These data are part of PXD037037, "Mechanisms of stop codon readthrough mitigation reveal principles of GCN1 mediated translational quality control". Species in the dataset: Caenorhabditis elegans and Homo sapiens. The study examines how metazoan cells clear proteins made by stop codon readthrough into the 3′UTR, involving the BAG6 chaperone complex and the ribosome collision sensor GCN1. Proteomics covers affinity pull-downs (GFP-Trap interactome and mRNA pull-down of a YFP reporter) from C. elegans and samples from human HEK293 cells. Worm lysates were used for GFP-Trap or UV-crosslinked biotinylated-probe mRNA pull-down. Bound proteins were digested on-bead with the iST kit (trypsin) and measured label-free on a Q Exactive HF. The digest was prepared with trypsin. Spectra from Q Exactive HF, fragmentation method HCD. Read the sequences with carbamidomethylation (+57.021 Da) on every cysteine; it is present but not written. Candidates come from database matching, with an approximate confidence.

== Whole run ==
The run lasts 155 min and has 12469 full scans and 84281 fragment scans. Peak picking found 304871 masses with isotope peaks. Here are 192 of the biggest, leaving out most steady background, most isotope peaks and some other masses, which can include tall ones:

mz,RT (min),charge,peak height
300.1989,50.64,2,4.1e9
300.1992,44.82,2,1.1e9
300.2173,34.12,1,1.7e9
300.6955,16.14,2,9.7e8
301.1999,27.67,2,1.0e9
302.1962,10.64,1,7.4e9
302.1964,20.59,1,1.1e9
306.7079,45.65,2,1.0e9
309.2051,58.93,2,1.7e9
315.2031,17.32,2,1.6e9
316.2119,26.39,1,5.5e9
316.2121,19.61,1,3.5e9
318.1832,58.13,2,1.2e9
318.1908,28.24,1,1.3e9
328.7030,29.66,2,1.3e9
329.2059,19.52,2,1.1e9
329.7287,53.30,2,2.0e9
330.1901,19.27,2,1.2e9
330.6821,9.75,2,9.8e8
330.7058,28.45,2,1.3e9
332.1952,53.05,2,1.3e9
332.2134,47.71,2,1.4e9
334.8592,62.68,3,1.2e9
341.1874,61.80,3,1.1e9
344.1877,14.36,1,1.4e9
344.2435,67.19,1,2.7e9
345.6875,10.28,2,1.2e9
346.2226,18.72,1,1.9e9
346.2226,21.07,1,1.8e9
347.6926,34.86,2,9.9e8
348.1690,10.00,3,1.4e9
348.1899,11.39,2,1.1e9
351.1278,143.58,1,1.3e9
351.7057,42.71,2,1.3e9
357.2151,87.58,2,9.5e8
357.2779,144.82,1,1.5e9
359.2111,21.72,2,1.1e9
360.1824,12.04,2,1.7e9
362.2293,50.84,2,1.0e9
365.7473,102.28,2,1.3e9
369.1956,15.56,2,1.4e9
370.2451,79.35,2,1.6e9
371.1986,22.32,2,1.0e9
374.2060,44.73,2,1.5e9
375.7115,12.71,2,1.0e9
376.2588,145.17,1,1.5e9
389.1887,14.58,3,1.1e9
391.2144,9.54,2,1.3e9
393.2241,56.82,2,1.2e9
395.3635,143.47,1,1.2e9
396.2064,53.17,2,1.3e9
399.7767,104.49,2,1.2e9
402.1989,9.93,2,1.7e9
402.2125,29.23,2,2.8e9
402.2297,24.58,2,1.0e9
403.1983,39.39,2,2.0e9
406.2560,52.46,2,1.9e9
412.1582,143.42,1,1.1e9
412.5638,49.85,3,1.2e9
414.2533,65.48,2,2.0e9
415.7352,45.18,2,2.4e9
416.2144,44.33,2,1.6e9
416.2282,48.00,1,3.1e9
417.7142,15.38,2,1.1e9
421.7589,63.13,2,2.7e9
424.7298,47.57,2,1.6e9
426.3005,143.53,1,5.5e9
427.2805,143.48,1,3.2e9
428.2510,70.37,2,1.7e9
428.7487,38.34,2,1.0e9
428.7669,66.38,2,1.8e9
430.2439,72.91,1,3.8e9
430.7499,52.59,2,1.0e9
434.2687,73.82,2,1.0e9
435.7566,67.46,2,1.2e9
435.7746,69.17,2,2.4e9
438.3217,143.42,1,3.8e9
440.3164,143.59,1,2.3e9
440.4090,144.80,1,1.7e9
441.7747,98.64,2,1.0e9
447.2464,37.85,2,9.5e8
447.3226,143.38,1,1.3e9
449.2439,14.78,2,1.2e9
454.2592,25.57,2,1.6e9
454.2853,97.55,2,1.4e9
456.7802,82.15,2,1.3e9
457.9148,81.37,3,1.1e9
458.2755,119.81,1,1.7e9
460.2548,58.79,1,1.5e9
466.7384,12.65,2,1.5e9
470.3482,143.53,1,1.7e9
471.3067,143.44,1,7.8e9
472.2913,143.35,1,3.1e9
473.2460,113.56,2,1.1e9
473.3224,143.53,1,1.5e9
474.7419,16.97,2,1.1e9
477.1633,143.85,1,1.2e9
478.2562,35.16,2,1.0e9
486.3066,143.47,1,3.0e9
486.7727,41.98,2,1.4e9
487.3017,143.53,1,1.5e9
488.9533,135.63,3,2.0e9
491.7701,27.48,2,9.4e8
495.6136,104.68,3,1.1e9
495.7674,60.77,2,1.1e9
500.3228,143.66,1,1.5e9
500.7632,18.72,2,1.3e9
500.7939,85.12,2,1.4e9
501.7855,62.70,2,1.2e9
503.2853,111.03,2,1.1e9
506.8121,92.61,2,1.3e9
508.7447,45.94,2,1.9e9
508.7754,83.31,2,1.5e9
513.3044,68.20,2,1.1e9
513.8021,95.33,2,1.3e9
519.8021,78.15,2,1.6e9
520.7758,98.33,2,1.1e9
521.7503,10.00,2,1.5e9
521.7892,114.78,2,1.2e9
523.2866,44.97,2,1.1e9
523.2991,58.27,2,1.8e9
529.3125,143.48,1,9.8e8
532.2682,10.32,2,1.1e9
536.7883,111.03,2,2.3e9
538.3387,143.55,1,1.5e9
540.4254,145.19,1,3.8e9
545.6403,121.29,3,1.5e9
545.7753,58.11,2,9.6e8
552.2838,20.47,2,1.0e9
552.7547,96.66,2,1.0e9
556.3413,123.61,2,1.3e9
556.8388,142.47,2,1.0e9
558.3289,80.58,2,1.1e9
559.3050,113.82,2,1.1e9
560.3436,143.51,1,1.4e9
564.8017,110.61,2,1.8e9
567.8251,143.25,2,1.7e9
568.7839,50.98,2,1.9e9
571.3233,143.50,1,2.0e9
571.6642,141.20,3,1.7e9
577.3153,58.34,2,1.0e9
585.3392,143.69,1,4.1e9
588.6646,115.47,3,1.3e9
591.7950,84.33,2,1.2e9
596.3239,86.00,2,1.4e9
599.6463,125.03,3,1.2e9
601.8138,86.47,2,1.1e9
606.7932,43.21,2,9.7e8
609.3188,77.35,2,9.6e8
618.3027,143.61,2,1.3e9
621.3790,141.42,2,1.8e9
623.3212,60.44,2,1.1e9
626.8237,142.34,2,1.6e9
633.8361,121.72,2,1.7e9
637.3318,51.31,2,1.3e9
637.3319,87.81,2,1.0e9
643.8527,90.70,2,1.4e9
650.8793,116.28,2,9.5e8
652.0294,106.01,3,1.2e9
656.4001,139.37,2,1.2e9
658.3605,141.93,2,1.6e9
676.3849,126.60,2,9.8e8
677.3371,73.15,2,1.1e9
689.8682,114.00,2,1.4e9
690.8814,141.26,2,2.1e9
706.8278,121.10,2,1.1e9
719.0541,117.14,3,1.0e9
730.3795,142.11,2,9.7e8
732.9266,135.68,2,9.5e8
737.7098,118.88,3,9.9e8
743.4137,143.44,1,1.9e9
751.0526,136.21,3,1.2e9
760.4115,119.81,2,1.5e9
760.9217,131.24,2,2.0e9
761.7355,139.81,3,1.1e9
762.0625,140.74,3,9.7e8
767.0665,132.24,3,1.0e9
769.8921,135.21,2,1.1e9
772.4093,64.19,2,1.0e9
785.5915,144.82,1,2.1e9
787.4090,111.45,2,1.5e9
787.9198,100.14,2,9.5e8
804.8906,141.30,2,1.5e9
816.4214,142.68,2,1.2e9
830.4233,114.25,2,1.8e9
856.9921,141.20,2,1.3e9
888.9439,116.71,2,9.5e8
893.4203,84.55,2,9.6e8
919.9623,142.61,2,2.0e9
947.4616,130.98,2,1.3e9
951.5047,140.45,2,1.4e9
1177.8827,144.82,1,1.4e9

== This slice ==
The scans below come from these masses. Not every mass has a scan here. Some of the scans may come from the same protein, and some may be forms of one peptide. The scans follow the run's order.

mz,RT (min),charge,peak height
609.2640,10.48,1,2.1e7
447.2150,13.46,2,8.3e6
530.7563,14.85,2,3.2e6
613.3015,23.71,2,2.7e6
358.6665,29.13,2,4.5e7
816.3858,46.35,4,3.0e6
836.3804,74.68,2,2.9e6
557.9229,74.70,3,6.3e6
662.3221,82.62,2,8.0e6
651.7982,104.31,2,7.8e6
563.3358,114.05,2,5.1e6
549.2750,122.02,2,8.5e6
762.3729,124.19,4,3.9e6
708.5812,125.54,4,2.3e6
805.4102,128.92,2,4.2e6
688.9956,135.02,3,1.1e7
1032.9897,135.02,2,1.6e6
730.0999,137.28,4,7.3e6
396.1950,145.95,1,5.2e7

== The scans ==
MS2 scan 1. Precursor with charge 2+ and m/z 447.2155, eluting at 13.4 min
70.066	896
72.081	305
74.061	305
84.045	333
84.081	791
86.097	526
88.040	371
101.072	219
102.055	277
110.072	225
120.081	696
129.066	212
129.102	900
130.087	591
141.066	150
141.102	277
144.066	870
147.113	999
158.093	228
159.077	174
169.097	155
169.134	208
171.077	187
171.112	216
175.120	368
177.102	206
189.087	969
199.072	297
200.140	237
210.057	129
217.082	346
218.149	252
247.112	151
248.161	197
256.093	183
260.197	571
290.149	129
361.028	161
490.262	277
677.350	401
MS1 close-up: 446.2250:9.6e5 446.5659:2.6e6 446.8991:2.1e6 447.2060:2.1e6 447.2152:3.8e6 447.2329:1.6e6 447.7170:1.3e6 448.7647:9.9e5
Peptide: DTGSGTDIK (prob. 0.65)
From: Activator of Hsp90 ATPase AHSA1-like N-terminal domain-containing protein (ahsa-1, Q93168), if the peptide is right
Explained peaks: imm T = 74.061, imm K-NH3 = 84.081, imm L/I = 86.097, a1 = 88.040, y1-H2O = 129.102, y1-NH3 = 130.087, y1 = 147.113, a2 = 189.087, b2-H2O = 199.072, b2 = 217.082, b3-H2O = 256.093, y2 = 260.197, y7 = 677.350

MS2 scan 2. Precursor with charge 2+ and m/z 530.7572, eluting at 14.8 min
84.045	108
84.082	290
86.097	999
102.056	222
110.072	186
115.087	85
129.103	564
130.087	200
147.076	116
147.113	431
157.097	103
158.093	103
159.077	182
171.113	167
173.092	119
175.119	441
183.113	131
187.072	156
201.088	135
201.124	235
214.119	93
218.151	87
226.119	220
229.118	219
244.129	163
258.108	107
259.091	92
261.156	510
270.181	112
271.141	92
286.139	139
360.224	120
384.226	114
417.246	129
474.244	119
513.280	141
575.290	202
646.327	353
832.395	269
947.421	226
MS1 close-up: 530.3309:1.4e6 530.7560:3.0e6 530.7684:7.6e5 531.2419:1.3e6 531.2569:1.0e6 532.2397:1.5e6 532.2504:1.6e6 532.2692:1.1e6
Peptide: IDGEATANNR (prob. 0.99)
From: Activator of Hsp90 ATPase AHSA1-like N-terminal domain-containing protein (ahsa-1, Q93168)
Explained peaks: imm E-H2O = 84.045, imm L/I = 86.097, imm E = 102.056, y1-NH3 = 158.093, y1 = 175.119, a2 = 201.124, internal-ATA-H2O = 226.119, b2 = 229.118, internal-ATA = 244.129, internal-GEA = 258.108, b3 = 286.139, y4 = 474.244, y5 = 575.290, y6 = 646.327, y8 = 832.395, y9 = 947.421

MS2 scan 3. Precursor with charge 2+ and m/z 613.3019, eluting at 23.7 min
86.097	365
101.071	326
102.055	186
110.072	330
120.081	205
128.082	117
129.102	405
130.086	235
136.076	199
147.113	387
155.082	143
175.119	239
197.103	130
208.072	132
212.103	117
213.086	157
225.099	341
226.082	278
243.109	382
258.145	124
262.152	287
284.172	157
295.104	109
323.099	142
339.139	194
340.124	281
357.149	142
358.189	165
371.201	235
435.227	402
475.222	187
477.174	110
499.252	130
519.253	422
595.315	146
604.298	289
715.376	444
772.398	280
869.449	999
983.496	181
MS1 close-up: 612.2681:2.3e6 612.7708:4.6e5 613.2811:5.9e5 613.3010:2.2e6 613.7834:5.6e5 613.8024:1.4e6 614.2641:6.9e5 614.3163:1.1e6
Peptide: QNNPGPVGAESR (prob. 0.99)
From: ENTH domain-containing protein (epn-1, Q9BI71)
Explained peaks: a1 = 101.071, imm E = 102.055, internal-PG = 155.082, y1 = 175.119, internal-NP = 212.103, b2-H2O = 225.099, b2-NH3 = 226.082, b2 = 243.109, y2 = 262.152, b3-H2O = 339.139, b3-NH3 = 340.124, b3 = 357.149, y7++ = 358.189, y9++ = 435.227, y5 = 519.253, prec-H2O++ = 604.298, y7 = 715.376, y8 = 772.398, y9 = 869.449, y10 = 983.496

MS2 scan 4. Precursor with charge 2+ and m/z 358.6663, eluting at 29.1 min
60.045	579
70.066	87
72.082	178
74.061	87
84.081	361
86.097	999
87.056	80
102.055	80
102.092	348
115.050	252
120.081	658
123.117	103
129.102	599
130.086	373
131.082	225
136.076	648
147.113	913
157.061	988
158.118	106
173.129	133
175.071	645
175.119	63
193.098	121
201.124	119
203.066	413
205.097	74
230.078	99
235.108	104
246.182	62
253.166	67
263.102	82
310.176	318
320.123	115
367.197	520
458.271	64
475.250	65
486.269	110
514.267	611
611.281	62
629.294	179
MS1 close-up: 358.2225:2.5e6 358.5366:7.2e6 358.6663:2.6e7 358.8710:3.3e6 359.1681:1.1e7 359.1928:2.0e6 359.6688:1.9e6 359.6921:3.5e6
Peptide: unknown

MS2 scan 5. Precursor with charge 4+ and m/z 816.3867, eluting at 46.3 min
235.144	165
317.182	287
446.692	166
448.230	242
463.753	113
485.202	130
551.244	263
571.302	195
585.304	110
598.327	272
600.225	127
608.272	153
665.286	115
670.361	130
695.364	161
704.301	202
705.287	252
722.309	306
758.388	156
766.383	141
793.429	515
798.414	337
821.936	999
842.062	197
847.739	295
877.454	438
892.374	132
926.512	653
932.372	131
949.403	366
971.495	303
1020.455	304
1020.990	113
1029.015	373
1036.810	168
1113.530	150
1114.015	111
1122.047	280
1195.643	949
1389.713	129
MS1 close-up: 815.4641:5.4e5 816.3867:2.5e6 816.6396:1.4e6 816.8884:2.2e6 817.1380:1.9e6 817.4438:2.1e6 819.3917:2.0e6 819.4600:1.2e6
Peptide: GPP[Oxidation]GPEGNP[Oxidation]GGAGEDGNQGPVGHP[Oxidation]GVP[Oxidation]GRP[Oxidation]GIP[Oxidation]GK (prob. 0.35)
From: Cuticle collagen 8 (col-8, P18833), if the peptide is right
Explained peaks: y3 = 317.182, y9++ = 463.753, internal-P[Oxidation]GGAGE = 485.202, b6 = 551.244, y12++ = 598.327, b7 = 608.272, y14++ = 695.364, b8-H2O = 704.301, b8-NH3 = 705.287, b8 = 722.309, y16++ = 793.429, y17++ = 821.936, y27+++ = 847.739, y18-NH3++ = 877.454, b10 = 892.374, y9 = 926.512, b11-NH3 = 932.372, b11 = 949.403, y20++ = 971.495, b12 = 1020.455, y21++ = 1029.015, y33+++ = 1036.810, y23-NH3++ = 1113.530, y23++ = 1122.047, y12 = 1195.643, y14 = 1389.713

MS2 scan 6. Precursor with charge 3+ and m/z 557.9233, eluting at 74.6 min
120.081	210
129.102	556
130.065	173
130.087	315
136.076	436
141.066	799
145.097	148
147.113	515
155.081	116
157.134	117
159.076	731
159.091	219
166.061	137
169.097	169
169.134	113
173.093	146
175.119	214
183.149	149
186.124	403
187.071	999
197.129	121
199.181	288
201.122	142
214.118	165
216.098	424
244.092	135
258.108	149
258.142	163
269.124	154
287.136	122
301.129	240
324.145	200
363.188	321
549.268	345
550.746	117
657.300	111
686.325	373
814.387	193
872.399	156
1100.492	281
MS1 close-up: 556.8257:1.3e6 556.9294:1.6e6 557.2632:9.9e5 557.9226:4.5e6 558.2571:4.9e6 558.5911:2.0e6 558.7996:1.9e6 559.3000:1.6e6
Peptide: ADATNVNNWHWSEK (prob. 0.99)
From: Activator of Hsp90 ATPase AHSA1-like N-terminal domain-containing protein (ahsa-1, Q93168)
Explained peaks: y1-H2O = 129.102, y1-NH3 = 130.087, y1 = 147.113, a2 = 159.076, imm W = 159.091, y3-H2O++ = 173.093, internal-NV-CO = 186.124, b2 = 187.071, internal-NV = 214.118, internal-TN = 216.098, b3 = 258.108, y2-H2O = 258.142, internal-ATN-H2O = 269.124, internal-ATN = 287.136, internal-NW = 301.129, internal-WH = 324.145, y3 = 363.188, y4 = 549.268, y8++ = 550.746, y10++ = 657.300, y5 = 686.325, y6 = 872.399, y8 = 1100.492

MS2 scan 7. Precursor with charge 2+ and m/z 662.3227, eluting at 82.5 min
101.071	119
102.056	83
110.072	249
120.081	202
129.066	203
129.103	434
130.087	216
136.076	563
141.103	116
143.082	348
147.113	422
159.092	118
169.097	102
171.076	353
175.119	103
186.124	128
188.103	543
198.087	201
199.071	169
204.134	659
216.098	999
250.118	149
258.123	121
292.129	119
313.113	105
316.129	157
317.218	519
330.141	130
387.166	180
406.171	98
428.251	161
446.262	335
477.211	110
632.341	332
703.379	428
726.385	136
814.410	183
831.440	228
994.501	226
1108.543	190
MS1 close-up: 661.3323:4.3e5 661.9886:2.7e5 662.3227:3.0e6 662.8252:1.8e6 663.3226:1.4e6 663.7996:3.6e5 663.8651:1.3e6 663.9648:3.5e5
Peptide: NTNYQAWELGK (prob. 0.99)
From: Fatty acid-binding protein homolog 4 (lbp-4, Q23092)
Explained peaks: imm Q = 101.071, imm E = 102.056, y1-H2O = 129.103, y1-NH3 = 130.087, imm Y = 136.076, y1 = 147.113, imm W = 159.092, y2-H2O = 186.124, a2 = 188.103, b2-H2O = 198.087, b2-NH3 = 199.071, y2 = 204.134, b2 = 216.098, internal-AW = 258.123, internal-YQ = 292.129, b3-NH3 = 313.113, internal-WE = 316.129, y3 = 317.218, b3 = 330.141, internal-AWE = 387.166, internal-NYQ = 406.171, y4-H2O = 428.251, y4 = 446.262, internal-NYQA = 477.211, y5 = 632.341, y6 = 703.379, y7-NH3 = 814.410, y7 = 831.440, y8 = 994.501, y9 = 1108.543

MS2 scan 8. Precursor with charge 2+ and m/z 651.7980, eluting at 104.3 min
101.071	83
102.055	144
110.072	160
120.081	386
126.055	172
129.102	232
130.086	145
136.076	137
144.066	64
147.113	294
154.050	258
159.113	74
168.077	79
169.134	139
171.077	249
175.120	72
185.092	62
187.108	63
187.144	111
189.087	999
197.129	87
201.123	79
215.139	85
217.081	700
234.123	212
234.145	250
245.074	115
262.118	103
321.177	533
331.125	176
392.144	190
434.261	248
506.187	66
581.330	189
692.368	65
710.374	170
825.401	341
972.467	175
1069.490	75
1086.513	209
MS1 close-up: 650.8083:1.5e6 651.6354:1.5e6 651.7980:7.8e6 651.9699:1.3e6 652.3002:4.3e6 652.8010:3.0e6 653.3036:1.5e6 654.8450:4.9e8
Peptide: SENFDEFLSSK (prob. 0.99)
From: Fatty acid-binding protein homolog 4 (lbp-4, Q23092)
Explained peaks: imm E = 102.055, imm F = 120.081, y1-H2O = 129.102, y1-NH3 = 130.086, y1 = 147.113, a2 = 189.087, internal-LS = 201.123, b2 = 217.081, internal-NF-CO = 234.123, y2 = 234.145, internal-NF = 262.118, y3 = 321.177, b3 = 331.125, internal-FDE = 392.144, y4 = 434.261, internal-ENFD = 506.187, y5 = 581.330, y6-H2O = 692.368, y6 = 710.374, y7 = 825.401, y8 = 972.467, y9-NH3 = 1069.490, y9 = 1086.513

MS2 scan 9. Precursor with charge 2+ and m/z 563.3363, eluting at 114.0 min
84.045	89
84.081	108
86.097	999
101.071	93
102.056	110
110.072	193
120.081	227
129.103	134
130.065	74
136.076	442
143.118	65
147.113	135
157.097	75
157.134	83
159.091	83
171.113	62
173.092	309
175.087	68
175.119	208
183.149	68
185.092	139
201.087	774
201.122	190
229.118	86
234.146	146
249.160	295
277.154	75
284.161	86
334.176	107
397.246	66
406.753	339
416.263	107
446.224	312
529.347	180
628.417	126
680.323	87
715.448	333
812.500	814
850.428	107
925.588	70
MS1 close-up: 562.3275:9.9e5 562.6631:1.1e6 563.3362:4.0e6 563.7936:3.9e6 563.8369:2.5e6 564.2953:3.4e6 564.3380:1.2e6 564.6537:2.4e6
Peptide: AELPSVLLQR (prob. 0.99)
From: Secreted protein (osp-1, Q58A94)
Explained peaks: imm E-H2O = 84.045, imm L/I = 86.097, imm Q = 101.071, imm E = 102.056, internal-PS-CO = 157.097, a2 = 173.092, y1 = 175.119, internal-PS = 185.092, b2 = 201.087, internal-PSV = 284.161, internal-LPSV = 397.246, y7++ = 406.753, y3 = 416.263, y4 = 529.347, y5 = 628.417, y6 = 715.448, y7 = 812.500, y8 = 925.588
Apparently also in the isolation window: LYGISFPDSK [z=2] - y1 = 147.113, y2 = 234.146, b2 = 277.154, b3 = 334.176, y4 = 446.224, y6 = 680.323, y8 = 850.428

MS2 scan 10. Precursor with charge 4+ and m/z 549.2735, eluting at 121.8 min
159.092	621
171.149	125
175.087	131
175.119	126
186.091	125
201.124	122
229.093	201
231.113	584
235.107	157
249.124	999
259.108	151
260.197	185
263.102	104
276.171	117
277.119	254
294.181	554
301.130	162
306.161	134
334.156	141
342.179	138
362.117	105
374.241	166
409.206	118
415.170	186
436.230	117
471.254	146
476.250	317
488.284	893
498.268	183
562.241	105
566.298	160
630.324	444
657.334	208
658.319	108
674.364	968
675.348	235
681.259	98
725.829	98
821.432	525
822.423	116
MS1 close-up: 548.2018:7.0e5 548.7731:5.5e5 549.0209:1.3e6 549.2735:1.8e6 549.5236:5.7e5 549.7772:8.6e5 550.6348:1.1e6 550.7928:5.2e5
Peptide: KFEAPGLDGNQHEITFDFK at M+1 (prob. 0.90)
From: Fatty acid-binding protein homolog 4 (lbp-4, Q23092)
Explained peaks: b2 = 276.171, y2 = 294.181, y3 = 409.206, b4 = 476.250, b6 = 630.324, y12++ = 725.829

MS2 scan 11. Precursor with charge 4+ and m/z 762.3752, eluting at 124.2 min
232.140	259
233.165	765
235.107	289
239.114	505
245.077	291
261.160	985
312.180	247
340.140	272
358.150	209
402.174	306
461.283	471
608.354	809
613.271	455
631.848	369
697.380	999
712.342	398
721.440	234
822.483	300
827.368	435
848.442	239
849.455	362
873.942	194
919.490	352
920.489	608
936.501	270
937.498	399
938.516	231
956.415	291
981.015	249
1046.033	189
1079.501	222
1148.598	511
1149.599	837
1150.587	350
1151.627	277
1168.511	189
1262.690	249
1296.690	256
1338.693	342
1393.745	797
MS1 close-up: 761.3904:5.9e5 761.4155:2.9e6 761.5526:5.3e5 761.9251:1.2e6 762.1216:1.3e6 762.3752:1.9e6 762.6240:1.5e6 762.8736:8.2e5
Peptide: HTYPGGVDEETIESHPPTFETLFGTRK at M+1 (prob. 0.99)
From: Cuticle collagen 8 (col-8, P18833)
Explained peaks: internal-LF-CO = 233.165, b2 = 239.114, internal-DE = 245.077, internal-LF = 261.160, b3 = 402.174, y4 = 461.283, y5 = 608.354, b6 = 613.271, y12++ = 697.380, b7 = 712.342, y6 = 721.440, y7 = 822.483, b8 = 827.368, y15++ = 873.942, b9 = 956.415, y17++ = 981.015, b11-H2O = 1168.511, y11 = 1296.690, y12 = 1393.745

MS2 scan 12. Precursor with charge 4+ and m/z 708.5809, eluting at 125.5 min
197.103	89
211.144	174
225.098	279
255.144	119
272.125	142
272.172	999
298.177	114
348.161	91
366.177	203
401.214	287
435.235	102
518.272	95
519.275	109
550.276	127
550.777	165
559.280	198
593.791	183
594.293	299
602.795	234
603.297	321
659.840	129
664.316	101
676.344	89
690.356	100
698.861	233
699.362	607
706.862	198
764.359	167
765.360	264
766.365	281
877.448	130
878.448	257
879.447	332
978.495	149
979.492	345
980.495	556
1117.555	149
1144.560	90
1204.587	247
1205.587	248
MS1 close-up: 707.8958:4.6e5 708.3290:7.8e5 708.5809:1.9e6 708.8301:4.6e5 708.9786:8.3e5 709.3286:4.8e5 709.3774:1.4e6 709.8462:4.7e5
Peptide: no peptide assigned

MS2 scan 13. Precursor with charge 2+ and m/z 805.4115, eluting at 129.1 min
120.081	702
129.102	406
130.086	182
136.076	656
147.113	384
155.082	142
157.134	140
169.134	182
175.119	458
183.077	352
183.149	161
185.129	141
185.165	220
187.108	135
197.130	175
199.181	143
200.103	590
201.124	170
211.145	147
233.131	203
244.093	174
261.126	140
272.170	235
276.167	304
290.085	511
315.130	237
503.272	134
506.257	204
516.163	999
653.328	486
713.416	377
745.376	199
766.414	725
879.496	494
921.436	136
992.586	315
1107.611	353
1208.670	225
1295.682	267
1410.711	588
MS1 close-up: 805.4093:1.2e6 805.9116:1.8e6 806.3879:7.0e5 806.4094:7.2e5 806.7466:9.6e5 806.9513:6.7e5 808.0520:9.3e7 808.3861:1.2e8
Peptide: AQDSTDLIIFTETR (prob. 0.99)
From: Brix domain-containing protein ZK795.3 (ZK795.3, O62518)
Explained peaks: imm F = 120.081, y1 = 175.119, b2-NH3 = 183.077, b2 = 200.103, internal-QD = 244.093, y2 = 276.167, b3 = 315.130, y4 = 506.257, y5 = 653.328, y6 = 766.414, y7 = 879.496, y8 = 992.586, y9 = 1107.611, y10 = 1208.670, y11 = 1295.682, y12 = 1410.711

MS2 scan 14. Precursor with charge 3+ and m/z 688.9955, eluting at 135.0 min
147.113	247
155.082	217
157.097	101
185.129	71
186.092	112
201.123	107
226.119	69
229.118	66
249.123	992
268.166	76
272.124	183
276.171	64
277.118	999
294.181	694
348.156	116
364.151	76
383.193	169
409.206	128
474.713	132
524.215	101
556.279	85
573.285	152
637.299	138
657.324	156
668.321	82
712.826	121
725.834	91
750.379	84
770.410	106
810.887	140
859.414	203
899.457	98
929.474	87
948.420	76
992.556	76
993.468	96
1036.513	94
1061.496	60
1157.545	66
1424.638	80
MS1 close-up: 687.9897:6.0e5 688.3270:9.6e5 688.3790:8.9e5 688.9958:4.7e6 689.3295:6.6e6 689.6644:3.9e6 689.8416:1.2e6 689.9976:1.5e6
Peptide: FEAPGLDGNQHEITFDFK (prob. 0.99)
From: Fatty acid-binding protein homolog 4 (lbp-4, Q23092)
Explained peaks: y1 = 147.113, internal-PG = 155.082, internal-LD-CO = 201.123, internal-APG = 226.119, internal-LD = 229.118, a2 = 249.123, internal-PGL = 268.166, y2-H2O = 276.171, b2 = 277.118, y2 = 294.181, b3 = 348.156, internal-TFD = 364.151, internal-PGLD = 383.193, y3 = 409.206, y4 = 556.279, y5 = 657.324, y11++ = 668.321, y12++ = 725.834, y6 = 770.410, y14++ = 810.887, y15++ = 859.414, y7 = 899.457, y8 = 1036.513
Apparently also in the isolation window: GVDLDQLLDM[Oxidation]SR [z=2] - b2 = 157.097, b3 = 272.124, y4 = 524.215, y5 = 637.299, y6 = 750.379, y8 = 993.468

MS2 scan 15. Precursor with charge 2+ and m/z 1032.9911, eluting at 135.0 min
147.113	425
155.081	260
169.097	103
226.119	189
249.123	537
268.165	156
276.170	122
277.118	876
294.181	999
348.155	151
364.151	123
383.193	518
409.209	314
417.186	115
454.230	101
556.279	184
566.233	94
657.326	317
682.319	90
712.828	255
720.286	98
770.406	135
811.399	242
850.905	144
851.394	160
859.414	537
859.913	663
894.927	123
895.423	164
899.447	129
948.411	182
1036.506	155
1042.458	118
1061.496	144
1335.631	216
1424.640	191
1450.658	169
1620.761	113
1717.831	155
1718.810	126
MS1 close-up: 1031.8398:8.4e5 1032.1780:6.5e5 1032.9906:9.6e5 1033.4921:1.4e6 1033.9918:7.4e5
Same neutral mass as scan 14, in a different charge state and at about the same time. Recurring here: that scan's y2, y3, y4, y5, y6, y7, y8 and y15++.
Peptide: FEAPGLDGNQHEITFDFK (prob. 0.99)
From: Fatty acid-binding protein homolog 4 (lbp-4, Q23092)
Explained peaks: y1 = 147.113, internal-PG = 155.081, internal-AP = 169.097, internal-APG = 226.119, a2 = 249.123, internal-PGL = 268.165, y2-H2O = 276.170, b2 = 277.118, y2 = 294.181, b3 = 348.155, internal-TFD = 364.151, internal-PGLD = 383.193, y3 = 409.209, y4 = 556.279, y5 = 657.326, y6 = 770.406, y15-NH3++ = 850.905, y15++ = 859.414, y15++ isotope = 859.913, y16++ = 894.927, y16++ isotope = 895.423, y7 = 899.447, y8 = 1036.506, y11 = 1335.631, y12 = 1450.658, y14 = 1620.761, y15 = 1717.831

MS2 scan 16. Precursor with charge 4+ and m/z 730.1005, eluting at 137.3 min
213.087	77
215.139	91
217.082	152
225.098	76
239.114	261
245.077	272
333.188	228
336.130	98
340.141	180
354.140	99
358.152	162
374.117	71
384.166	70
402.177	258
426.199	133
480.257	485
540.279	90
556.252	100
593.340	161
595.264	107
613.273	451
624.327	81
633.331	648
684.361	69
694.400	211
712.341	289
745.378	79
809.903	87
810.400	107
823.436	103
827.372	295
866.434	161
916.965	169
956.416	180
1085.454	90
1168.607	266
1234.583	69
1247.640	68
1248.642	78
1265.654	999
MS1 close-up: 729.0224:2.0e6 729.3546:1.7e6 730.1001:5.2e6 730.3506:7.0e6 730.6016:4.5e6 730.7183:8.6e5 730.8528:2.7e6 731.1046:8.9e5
Peptide: HTYPGGVDEETIESHPPTFETLFGTR (prob. 0.99)
From: Cuticle collagen 8 (col-8, P18833)
Explained peaks: internal-TI = 215.139, internal-ES = 217.082, internal-SH = 225.098, b2 = 239.114, internal-DE = 245.077, y3 = 333.188, internal-ESH-H2O = 336.130, internal-ESH = 354.140, internal-DEE = 374.117, b3-H2O = 384.166, b3 = 402.177, internal-PGGVD = 426.199, y4 = 480.257, b5 = 556.252, y5 = 593.340, b6-H2O = 595.264, b6 = 613.273, y11-H2O++ = 624.327, y11++ = 633.331, b7 = 712.341, y13++ = 745.378, y14++ = 809.903, y14++ isotope = 810.400, y7 = 823.436, b8 = 827.372, y15++ = 866.434, y16++ = 916.965, b9 = 956.416, b10 = 1085.454, y10 = 1168.607, y11-H2O = 1247.640, y11-NH3 = 1248.642, y11 = 1265.654

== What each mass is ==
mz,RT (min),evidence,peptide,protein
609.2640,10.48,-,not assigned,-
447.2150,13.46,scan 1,DTGSGTDIK (uncertain),"ahsa-1, if the peptide is right"
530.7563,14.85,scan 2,IDGEATANNR,ahsa-1
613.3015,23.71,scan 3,QNNPGPVGAESR,epn-1
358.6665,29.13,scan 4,not assigned,-
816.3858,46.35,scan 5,GPP[Oxidation]GPEGNP[Oxidation]GGAGEDGNQGPVGHP[Oxidation]GVP[Oxidation]GRP[Oxidation]GIP[Oxidation]GK (only a guess),"col-8, if the peptide is right"
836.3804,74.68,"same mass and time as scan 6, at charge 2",ADATNVNNWHWSEK,ahsa-1
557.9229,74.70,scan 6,ADATNVNNWHWSEK,ahsa-1
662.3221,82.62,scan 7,NTNYQAWELGK,lbp-4
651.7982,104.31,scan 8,SENFDEFLSSK,lbp-4
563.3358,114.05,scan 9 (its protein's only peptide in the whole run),AELPSVLLQR,osp-1 (rests on one peptide)
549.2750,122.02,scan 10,KFEAPGLDGNQHEITFDFK at M+1,lbp-4
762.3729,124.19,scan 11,HTYPGGVDEETIESHPPTFETLFGTRK at M+1,col-8
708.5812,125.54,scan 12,not assigned,-
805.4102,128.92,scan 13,AQDSTDLIIFTETR,ZK795.3
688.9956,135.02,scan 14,FEAPGLDGNQHEITFDFK,lbp-4
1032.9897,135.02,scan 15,FEAPGLDGNQHEITFDFK,lbp-4
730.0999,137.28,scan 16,HTYPGGVDEETIESHPPTFETLFGTR,col-8
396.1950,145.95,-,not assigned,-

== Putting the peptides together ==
- Scans 2 and 6: 2 peptides of Activator of Hsp90 ATPase AHSA1-like N-terminal domain-containing protein (ahsa-1, Q93168). These scans cover residues 17-30 and 64-73 of its 342 residues. Scan 1 may belong here too.
- Scans 7, 8, 10, 14 and 15: 4 peptides of Fatty acid-binding protein homolog 4 (lbp-4, Q23092). These scans cover residues 16-26 and 64-93 of its 145 residues.
- Scans 11 and 16: 2 peptides of Cuticle collagen 8 (col-8, P18833). These scans cover residues 48-74 of its 282 residues. Scan 5 may belong here too.